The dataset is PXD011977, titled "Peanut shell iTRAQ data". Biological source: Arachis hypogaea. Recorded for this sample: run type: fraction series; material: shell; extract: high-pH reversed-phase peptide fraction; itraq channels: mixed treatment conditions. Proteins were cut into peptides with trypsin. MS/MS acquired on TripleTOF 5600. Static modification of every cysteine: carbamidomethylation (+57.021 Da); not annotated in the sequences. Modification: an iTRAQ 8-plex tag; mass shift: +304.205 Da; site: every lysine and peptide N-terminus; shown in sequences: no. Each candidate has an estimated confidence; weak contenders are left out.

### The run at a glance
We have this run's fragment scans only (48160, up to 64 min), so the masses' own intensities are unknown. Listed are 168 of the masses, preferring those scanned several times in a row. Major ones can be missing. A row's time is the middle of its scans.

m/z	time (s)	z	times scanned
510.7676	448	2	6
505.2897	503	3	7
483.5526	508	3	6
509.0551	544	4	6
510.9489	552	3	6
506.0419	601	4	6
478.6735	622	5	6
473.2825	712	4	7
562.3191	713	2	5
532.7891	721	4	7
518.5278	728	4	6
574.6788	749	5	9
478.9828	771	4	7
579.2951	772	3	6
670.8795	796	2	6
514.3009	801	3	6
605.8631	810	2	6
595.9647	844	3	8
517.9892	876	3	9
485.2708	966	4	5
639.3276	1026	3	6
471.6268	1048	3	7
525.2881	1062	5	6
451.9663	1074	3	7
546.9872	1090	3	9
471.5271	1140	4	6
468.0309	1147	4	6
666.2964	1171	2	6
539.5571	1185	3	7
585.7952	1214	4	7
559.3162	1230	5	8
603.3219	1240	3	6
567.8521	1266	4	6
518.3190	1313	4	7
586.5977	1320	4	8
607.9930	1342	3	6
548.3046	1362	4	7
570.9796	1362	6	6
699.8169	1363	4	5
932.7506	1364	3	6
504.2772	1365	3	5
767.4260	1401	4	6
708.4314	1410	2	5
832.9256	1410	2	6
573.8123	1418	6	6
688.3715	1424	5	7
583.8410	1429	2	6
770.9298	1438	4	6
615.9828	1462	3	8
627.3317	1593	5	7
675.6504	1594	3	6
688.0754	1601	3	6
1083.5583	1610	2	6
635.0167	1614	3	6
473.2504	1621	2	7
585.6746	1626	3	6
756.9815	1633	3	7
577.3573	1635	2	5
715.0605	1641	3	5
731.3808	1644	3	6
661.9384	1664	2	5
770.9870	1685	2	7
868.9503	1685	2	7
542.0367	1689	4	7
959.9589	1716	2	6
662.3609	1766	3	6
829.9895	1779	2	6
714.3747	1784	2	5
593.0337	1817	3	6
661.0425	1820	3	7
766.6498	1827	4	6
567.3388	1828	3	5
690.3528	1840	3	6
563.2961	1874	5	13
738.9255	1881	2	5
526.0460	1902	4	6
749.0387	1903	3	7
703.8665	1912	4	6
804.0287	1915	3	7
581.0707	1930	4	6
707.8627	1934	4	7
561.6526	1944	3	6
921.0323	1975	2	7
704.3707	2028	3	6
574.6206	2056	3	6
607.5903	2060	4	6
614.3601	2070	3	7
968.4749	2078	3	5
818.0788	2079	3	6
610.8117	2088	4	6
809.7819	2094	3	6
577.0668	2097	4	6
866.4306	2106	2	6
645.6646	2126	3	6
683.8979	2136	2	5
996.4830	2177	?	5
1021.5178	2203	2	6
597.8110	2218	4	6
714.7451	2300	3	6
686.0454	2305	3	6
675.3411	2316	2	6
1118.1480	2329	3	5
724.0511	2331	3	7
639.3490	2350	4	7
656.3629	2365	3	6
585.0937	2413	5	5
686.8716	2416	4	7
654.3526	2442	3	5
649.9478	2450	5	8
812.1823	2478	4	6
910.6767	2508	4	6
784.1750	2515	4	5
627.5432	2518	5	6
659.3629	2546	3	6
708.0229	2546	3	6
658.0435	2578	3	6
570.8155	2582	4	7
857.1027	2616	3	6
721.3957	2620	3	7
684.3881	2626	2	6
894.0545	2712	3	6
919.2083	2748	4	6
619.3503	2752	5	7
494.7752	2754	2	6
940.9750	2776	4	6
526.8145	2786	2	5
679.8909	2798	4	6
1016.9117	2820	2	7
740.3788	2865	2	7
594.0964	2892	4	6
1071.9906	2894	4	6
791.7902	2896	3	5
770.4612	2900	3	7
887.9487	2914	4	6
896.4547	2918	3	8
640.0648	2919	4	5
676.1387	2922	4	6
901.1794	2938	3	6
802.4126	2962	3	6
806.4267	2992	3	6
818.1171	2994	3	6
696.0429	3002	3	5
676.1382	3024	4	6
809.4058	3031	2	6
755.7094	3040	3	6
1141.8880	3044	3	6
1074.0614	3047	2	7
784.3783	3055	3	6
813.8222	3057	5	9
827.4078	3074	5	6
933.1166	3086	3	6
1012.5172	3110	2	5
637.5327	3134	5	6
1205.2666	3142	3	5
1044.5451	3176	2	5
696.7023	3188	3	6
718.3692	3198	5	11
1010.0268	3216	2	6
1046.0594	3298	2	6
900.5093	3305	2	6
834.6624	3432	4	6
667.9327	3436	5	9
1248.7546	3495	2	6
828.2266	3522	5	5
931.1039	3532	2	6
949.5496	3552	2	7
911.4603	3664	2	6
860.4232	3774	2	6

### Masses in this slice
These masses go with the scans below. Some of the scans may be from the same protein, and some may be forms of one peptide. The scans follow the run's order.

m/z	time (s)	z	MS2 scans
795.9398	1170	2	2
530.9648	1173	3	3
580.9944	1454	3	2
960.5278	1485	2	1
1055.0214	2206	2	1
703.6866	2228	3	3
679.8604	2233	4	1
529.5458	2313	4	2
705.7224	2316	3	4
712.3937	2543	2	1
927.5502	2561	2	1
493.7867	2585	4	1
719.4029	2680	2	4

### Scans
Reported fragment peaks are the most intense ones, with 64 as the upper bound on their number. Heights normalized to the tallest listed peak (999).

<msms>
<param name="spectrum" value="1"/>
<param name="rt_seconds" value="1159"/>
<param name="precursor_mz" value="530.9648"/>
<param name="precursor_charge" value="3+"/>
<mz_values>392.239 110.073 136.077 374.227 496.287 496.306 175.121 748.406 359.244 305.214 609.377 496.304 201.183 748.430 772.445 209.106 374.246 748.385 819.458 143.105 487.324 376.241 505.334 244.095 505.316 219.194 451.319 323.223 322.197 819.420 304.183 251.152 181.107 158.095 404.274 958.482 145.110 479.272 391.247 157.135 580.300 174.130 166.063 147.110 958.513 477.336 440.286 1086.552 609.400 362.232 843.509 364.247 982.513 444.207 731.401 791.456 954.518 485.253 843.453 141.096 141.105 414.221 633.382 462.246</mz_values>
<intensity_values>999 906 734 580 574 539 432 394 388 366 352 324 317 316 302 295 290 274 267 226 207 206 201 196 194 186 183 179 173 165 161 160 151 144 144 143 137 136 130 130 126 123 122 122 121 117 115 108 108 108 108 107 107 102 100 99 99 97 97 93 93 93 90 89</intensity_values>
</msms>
Proposed sequence: SIQDAYIHAIR 99%
From: Phospholipase D (plda2, Q2HWT8)
Annotation: 110.073 = immonium H | 136.077 = immonium Y | 158.095 = y_1-NH3 | 175.121 = y_1 | 251.152 = int(IH) | 305.214 = cleaved tag | 359.244 = y_3 | 364.247 = a_1 | 392.239 = b_1 | 477.336 = a_2 | 479.272 = y_4-NH3 | 485.253 = int(AYIH) | 487.324 = b_2-H2O | 496.304 = y_4 | 505.334 = b_2 | 609.377 = y_5 | 633.382 = b_3 | 731.401 = b_4-NH3 | 748.406 = b_4 | 772.445 = y_6 | 791.456 = a_5 | 819.458 = b_5 | 954.518 = a_6 | 958.513 = y_8 | 982.513 = b_6 | 1086.552 = y_9

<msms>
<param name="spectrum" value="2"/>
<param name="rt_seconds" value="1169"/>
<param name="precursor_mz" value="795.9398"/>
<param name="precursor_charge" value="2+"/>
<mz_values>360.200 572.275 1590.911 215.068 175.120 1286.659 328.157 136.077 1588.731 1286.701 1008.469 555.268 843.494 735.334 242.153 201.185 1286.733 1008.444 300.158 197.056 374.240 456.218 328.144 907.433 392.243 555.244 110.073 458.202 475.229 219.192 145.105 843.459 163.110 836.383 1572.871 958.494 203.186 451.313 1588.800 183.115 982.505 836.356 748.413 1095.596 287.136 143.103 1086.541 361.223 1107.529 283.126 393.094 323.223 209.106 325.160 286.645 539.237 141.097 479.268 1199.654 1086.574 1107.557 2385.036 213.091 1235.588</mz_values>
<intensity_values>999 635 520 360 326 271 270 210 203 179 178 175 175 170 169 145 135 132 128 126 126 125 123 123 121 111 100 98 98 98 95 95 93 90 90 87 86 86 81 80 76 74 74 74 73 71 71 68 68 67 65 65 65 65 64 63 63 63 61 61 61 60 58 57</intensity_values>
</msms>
Same neutral mass as scan 1, at another charge and at about the same time. Recurring here: scan 1's b_1, b_4, b_6, y_1, y_8 and y_9.
Proposed sequence: SIQDAYIHAIR 99%
From: Phospholipase D (plda2, Q2HWT8)
Annotation: 110.073 = immonium H | 136.077 = immonium Y | 175.120 = y_1 | 392.243 = b_1 | 479.268 = y_4-NH3 | 748.413 = b_4 | 843.494 = y_7 | 958.494 = y_8 | 982.505 = b_6 | 1086.574 = y_9 | 1095.596 = b_7 | 1199.654 = y_10 | 1286.659 = b_9-NH3

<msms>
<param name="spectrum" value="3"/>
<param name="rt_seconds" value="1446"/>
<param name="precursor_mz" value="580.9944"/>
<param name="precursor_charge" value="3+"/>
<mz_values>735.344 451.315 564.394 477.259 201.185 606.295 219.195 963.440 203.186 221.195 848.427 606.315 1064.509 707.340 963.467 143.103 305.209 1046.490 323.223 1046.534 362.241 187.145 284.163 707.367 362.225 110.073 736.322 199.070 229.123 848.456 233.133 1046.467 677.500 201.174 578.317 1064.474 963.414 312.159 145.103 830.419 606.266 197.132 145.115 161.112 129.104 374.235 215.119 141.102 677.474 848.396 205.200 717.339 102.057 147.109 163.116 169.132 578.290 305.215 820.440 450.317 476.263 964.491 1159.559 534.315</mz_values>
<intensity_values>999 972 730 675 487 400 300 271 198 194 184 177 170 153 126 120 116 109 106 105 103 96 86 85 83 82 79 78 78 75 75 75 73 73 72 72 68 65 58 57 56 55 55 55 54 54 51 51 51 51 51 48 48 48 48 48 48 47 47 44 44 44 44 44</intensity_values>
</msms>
Proposed sequence: GDEELDTLIK 99%
From: Histone H2A (Ahy_A02g008848, A0A445EFC5)
Annotation: 305.209 = cleaved tag | 362.241 = b_1 | 451.315 = y_1 | 477.259 = b_2 | 564.394 = y_2 | 578.317 = a_3 | 606.295 = b_3 | 677.474 = y_3 | 717.339 = b_4-H2O | 735.344 = b_4 | 830.419 = b_5-H2O | 848.427 = b_5 | 963.467 = b_6 | 1046.490 = b_7-H2O | 1064.509 = b_7 | 1159.559 = b_8-H2O

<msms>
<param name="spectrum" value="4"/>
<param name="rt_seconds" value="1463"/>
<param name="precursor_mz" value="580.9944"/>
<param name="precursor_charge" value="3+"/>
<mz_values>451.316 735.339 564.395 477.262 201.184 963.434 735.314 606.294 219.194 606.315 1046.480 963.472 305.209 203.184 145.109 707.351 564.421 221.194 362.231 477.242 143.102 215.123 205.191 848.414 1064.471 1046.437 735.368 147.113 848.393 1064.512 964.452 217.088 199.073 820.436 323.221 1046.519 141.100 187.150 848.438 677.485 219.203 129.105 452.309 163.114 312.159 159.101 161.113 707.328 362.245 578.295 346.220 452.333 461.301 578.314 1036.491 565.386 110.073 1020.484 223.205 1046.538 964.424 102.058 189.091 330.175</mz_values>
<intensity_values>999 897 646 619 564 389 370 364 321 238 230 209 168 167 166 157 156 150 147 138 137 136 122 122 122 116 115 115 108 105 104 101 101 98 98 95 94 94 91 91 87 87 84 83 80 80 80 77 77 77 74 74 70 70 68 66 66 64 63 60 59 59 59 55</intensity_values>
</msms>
Same precursor as scan 3 and at about the same time. Shared peaks include that scan's b_3, b_4, b_5, b_6, b_7, y_1, y_2 and y_3.
Proposed sequence: GDEELDTLIK 99%
From: Histone H2A (Ahy_A02g008848, A0A445EFC5)
Annotation: 362.231 = b_1 | 451.316 = y_1 | 477.262 = b_2 | 564.395 = y_2 | 578.314 = a_3 | 606.294 = b_3 | 677.485 = y_3 | 707.351 = a_4 | 735.339 = b_4 | 820.436 = a_5 | 848.438 = b_5 | 963.472 = b_6 | 1046.480 = b_7-H2O | 1064.512 = b_7

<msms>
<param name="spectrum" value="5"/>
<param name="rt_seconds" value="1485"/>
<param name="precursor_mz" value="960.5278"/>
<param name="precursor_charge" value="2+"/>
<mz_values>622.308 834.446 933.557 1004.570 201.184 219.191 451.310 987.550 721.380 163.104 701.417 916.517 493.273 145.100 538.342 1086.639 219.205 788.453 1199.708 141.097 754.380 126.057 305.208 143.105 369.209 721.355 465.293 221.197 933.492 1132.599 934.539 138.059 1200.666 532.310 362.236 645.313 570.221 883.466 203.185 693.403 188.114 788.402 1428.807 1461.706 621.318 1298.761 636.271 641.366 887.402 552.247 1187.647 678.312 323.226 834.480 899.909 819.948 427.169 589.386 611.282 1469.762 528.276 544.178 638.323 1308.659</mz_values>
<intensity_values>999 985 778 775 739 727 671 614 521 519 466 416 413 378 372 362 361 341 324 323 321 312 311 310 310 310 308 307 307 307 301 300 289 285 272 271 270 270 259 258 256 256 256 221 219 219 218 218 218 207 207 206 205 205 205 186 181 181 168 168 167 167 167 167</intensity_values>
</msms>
Proposed sequence: GMEVLVAQSYSK 99%
From: Aspartate aminotransferase (Ahy_A06g030505, A0A445CWF5)
Annotation: 362.236 = b_1 | 451.310 = y_1 | 493.273 = b_2 | 538.342 = y_2 | 622.308 = b_3 | 641.366 = y_9-NH3^2+ | 701.417 = y_3 | 721.380 = b_4 | 788.453 = y_4 | 834.480 = b_5 | 916.517 = y_5 | 933.557 = b_6 | 987.550 = y_6 | 1004.570 = b_7 | 1199.708 = y_8 | 1298.761 = y_9 | 1469.762 = b_11

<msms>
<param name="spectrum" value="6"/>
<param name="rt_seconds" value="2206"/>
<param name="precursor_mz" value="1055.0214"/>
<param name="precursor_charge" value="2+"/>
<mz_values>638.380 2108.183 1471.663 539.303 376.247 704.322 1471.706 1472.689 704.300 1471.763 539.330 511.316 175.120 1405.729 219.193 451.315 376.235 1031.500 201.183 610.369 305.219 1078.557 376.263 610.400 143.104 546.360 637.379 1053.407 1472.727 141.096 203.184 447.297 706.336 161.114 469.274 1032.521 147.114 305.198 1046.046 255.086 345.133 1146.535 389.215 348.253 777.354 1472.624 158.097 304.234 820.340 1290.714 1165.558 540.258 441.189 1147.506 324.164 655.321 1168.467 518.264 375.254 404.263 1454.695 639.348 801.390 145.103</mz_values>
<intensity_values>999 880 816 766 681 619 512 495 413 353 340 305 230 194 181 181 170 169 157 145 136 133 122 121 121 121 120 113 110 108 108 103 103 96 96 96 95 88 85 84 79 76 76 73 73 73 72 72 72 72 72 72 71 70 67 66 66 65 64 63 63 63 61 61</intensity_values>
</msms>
Proposed sequence: AYVPVEDVLDGEEVDR 99%
From: Phospholipase D (plda2, Q2HWT8)
Annotation: 175.120 = y_1 | 348.253 = a_1 | 376.247 = b_1 | 389.215 = y_3 | 511.316 = a_2 | 518.264 = y_4 | 539.303 = b_2 | 638.380 = b_3 | 704.322 = y_6 | 1031.500 = y_9 | 1046.046 = parent-H2O^2+ | 1078.557 = b_7 | 1146.535 = y_10 | 1290.714 = b_9 | 1405.729 = b_10 | 1471.706 = y_13

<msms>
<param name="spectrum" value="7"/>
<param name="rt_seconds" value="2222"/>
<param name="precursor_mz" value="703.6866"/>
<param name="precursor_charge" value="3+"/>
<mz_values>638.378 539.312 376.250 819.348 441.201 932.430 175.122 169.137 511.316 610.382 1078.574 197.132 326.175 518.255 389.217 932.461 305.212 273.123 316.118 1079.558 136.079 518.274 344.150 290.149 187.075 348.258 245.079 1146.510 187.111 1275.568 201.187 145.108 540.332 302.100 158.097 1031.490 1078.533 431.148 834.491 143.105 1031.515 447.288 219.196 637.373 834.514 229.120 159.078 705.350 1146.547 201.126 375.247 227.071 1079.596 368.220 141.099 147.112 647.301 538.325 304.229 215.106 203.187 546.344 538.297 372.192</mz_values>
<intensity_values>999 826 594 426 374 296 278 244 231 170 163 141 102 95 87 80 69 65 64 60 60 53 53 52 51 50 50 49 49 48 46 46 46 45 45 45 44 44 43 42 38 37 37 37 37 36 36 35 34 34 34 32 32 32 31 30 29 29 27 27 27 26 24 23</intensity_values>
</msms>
Same neutral mass as scan 6, at another charge and at about the same time. The peaks in common include scan 6's b_2, b_3, b_7, y_1, y_3, y_4, y_9 and y_10.
Proposed sequence: AYVPVEDVLDGEEVDR 99%
From: Phospholipase D (plda2, Q2HWT8)
Annotation: 175.122 = y_1 | 229.120 = int(VE) | 245.079 = int(ED) | 273.123 = y_2-NH3 | 290.149 = y_2 | 302.100 = int(DGE) | 305.212 = cleaved tag | 344.150 = y_6-NH3^2+ | 348.258 = a_1 | 372.192 = y_3-NH3 | 376.250 = b_1 | 389.217 = y_3 | 441.201 = int(PVED) | 511.316 = a_2 | 518.255 = y_4 | 539.312 = b_2 | 610.382 = a_3 | 638.378 = b_3 | 647.301 = y_5 | 819.348 = y_7 | 834.514 = b_5 | 932.430 = y_8 | 1031.490 = y_9 | 1078.574 = b_7 | 1146.510 = y_10 | 1275.568 = y_11

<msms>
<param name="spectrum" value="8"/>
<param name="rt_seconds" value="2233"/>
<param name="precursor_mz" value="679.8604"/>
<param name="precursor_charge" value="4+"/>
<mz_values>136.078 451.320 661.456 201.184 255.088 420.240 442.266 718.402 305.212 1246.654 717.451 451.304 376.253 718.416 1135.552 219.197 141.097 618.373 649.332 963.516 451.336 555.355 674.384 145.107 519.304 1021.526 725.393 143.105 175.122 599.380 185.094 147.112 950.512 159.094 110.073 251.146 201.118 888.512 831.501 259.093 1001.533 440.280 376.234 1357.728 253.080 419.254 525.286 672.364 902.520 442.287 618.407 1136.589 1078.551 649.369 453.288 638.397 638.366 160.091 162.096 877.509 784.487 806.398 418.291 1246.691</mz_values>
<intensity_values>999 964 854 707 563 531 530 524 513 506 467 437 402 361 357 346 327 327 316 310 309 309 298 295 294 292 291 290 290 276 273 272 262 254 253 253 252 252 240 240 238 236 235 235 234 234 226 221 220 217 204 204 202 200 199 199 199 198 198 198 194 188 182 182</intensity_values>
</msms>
Proposed sequence: HLYIATNEPDTSFFDPLK 90%
From: O-fucosyltransferase family protein (Ahy_B07g086834, A0A444YAL0)
Annotation: 110.073 = immonium H | 136.078 = immonium Y | 305.212 = cleaved tag | 442.266 = b_1 | 451.320 = y_1 | 555.355 = b_2 | 661.456 = y_3 | 672.364 = b_9^2+ | 718.416 = b_3 | 831.501 = b_4 | 1246.691 = b_8

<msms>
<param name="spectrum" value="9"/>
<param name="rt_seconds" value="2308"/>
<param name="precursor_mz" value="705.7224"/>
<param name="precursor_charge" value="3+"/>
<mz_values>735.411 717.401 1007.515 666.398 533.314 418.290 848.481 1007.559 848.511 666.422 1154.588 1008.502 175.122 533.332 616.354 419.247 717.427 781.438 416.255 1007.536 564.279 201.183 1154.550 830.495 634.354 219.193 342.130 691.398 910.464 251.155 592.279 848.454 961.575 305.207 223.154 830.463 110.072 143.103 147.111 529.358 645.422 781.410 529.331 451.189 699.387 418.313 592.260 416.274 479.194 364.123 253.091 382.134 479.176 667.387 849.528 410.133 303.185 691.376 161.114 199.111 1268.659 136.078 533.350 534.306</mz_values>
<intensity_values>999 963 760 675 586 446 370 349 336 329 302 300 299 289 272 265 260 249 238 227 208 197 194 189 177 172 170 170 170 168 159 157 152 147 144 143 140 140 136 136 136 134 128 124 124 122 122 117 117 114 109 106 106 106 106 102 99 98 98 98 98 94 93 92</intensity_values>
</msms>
Proposed sequence: LDTTIIFPEDHLLQR 99%
From: monodehydroascorbate reductase (NADH) (Ahy_B03g064228, A0A444ZZ66)
Annotation: 110.072 = immonium H | 175.122 = y_1 | 253.091 = int(DH) | 342.130 = int(PED) | 364.123 = int(EDH-H2O) | 382.134 = int(EDH) | 416.255 = y_3 | 418.290 = b_1 | 533.332 = b_2 | 616.354 = b_3-H2O | 634.354 = y_10^2+ | 666.398 = y_5 | 717.401 = b_4-H2O | 735.411 = b_4 | 781.438 = y_6 | 830.495 = b_5-H2O | 848.511 = b_5 | 910.464 = y_7 | 961.575 = b_6 | 1007.536 = y_8 | 1154.588 = y_9

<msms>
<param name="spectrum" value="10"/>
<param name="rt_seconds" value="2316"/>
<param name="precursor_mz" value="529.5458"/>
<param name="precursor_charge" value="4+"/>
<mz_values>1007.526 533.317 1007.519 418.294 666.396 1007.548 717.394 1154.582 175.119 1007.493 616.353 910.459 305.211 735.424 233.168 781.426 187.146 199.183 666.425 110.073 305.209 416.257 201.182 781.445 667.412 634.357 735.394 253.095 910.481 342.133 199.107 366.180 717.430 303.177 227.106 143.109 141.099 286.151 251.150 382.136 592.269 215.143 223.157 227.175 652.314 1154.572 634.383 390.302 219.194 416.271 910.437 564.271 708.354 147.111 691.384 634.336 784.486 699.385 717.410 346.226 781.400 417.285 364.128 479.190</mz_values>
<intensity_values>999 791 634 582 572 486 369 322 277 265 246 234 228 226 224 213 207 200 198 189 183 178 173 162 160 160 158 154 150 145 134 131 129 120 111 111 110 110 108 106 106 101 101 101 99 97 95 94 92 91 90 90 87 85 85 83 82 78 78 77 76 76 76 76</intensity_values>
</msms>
The same neutral mass as scan 9, in a different charge state and at about the same time. The peaks in common include that scan's b_4, y_1, y_3, y_5, y_6, y_7, y_8 and y_9.
Proposed sequence: LDTTIIFPEDHLLQR 99%
From: monodehydroascorbate reductase (NADH) (Ahy_B03g064228, A0A444ZZ66)
Annotation: 110.073 = immonium H | 175.119 = y_1 | 227.175 = int(II) | 251.150 = int(HL) | 286.151 = y_2-NH3 | 303.177 = y_2 | 305.211 = cleaved tag | 382.136 = int(EDH) | 390.302 = a_1 | 416.257 = y_3 | 418.294 = b_1 | 533.317 = b_2 | 592.269 = int(PEDHL) | 616.353 = b_3-H2O | 634.336 = y_10^2+ | 634.383 = b_3 | 666.396 = y_5 | 717.410 = b_4-H2O | 735.424 = b_4 | 781.426 = y_6 | 910.481 = y_7 | 1007.526 = y_8 | 1154.582 = y_9

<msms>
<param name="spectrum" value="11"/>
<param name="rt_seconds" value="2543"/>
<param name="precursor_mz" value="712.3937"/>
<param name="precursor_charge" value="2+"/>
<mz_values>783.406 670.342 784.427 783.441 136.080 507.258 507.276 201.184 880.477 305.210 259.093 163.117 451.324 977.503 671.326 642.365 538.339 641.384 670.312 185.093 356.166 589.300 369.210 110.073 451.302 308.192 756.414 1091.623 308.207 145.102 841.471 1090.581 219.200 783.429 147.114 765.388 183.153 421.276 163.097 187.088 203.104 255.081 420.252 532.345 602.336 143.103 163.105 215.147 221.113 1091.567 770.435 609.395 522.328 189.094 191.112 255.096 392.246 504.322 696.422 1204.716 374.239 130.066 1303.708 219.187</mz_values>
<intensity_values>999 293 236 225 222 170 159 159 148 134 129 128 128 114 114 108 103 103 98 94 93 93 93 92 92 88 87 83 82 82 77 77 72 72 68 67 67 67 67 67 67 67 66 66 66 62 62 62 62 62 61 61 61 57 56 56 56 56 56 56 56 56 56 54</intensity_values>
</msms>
Proposed sequence: SDYLPPILTT 90%
From: a variant or close relative of Phospholipase D (plda2, Q2HWT8)
Annotation: 203.104 = y_2-H2O | 221.113 = y_2 | 392.246 = b_1 | 507.276 = b_2 | 641.384 = y_6 | 670.342 = b_3 | 783.429 = b_4 | 880.477 = b_5

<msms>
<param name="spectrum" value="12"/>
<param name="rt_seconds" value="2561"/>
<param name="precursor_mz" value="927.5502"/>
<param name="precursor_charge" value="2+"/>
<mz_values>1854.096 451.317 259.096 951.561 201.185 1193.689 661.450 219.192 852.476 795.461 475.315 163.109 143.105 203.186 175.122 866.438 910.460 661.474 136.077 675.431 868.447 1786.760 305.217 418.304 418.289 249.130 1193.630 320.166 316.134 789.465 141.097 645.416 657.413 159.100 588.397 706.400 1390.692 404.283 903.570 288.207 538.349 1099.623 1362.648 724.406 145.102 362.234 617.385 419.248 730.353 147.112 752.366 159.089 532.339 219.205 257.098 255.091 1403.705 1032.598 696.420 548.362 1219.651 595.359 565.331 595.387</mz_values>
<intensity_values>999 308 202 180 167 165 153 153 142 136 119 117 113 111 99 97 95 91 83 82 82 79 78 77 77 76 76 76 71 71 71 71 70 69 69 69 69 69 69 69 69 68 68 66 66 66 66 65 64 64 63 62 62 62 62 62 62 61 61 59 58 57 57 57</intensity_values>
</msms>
Proposed sequence: GLTEFVLEPLK 99%
From: ER membrane protein complex subunit 7 beta-sandwich domain-containing protein (Ahy_A08g040930, A0A445C138)
Annotation: 362.234 = b_1 | 451.317 = y_1 | 475.315 = b_2 | 548.362 = a_3 | 661.450 = y_3 | 852.476 = b_5 | 903.570 = y_5 | 951.561 = b_6 | 1193.689 = b_8

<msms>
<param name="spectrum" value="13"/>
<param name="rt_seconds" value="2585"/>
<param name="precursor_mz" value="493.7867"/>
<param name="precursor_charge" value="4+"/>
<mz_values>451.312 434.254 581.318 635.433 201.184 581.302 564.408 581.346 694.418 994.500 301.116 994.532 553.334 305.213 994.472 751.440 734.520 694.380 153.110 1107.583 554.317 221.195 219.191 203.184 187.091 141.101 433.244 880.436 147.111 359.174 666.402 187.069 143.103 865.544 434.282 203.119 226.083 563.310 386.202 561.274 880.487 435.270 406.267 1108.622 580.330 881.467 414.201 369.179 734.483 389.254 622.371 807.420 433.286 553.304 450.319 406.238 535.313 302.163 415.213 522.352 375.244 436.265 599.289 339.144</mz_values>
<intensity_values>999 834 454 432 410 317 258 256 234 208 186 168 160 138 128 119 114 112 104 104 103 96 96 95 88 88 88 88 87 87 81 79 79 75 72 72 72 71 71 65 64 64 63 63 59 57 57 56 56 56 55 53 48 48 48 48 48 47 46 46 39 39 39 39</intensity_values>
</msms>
Proposed sequence: EFIGENLMVAIK 99%
From: GS catalytic domain-containing protein (Ahy_A02g005534, A0A445E722)
Annotation: 187.069 = int(GE) | 305.213 = cleaved tag | 359.174 = int(NLM) | 406.267 = a_1 | 433.286 = y_5^2+ | 434.254 = b_1 | 451.312 = y_1 | 553.334 = a_2 | 563.310 = b_2-H2O | 564.408 = y_2 | 581.318 = b_2 | 635.433 = y_3 | 666.402 = a_3 | 694.418 = b_3 | 734.520 = y_4 | 751.440 = b_4 | 865.544 = y_5 | 880.487 = b_5 | 994.500 = b_6 | 1107.583 = b_7

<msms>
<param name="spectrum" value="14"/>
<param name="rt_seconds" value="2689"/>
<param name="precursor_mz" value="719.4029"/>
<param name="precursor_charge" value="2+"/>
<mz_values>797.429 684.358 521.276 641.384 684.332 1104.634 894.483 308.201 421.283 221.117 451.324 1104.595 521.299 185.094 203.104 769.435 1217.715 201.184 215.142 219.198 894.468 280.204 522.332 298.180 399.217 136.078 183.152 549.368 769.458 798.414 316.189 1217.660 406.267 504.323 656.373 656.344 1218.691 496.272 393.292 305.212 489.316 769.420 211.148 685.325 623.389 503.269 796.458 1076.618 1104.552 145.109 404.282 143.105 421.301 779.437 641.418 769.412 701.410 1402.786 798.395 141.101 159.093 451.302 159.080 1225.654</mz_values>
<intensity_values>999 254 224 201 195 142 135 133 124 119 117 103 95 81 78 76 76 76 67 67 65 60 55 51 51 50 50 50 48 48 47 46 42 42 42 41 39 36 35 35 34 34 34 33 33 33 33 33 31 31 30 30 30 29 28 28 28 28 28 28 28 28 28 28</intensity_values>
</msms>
Proposed sequence: TDYLPPILTT 99%
From: Phospholipase D (plda2, Q2HWT8)
Annotation: 136.078 = immonium Y | 203.104 = y_2-H2O | 215.142 = int(LT) | 221.117 = y_2 | 305.212 = cleaved tag | 308.201 = int(LPP) | 316.189 = y_3-H2O | 406.267 = b_1 | 421.283 = int(LPPI) | 503.269 = b_2-H2O | 521.299 = b_2 | 522.332 = int(PPILT) | 623.389 = y_6-H2O | 641.384 = y_6 | 656.344 = a_3 | 684.358 = b_3 | 779.437 = b_4-H2O | 797.429 = b_4 | 894.483 = b_5 | 1104.634 = b_7 | 1217.715 = b_8

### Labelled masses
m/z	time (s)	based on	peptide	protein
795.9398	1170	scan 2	SIQDAYIHAIR	plda2
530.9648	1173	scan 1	SIQDAYIHAIR	plda2
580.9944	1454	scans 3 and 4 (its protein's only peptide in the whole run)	GDEELDTLIK	Histone H2A (A0A445EFC5) (rests on one peptide)
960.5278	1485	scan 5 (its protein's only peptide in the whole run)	GMEVLVAQSYSK	Aspartate aminotransferase (A0A445CWF5) (rests on one peptide)
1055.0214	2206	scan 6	AYVPVEDVLDGEEVDR	plda2
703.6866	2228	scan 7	AYVPVEDVLDGEEVDR	plda2
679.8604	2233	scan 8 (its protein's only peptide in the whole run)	HLYIATNEPDTSFFDPLK	O-fucosyltransferase family protein (A0A444YAL0) (rests on one peptide)
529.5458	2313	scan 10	LDTTIIFPEDHLLQR	monodehydroascorbate reductase (NADH) (A0A444ZZ66)
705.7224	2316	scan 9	LDTTIIFPEDHLLQR	monodehydroascorbate reductase (NADH) (A0A444ZZ66)
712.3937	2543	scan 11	SDYLPPILTT	a variant or close relative of plda2
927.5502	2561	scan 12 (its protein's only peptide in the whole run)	GLTEFVLEPLK	ER membrane protein complex subunit 7 beta-sandwich domain-containing protein (A0A445C138) (rests on one peptide)
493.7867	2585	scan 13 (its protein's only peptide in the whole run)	EFIGENLMVAIK	GS catalytic domain-containing protein (A0A445E722) (rests on one peptide)
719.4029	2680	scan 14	TDYLPPILTT	plda2

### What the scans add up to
- Scans 1, 2, 6, 7, 11 and 14: 4 peptides of Phospholipase D (plda2, Q2HWT8) or of its close relatives.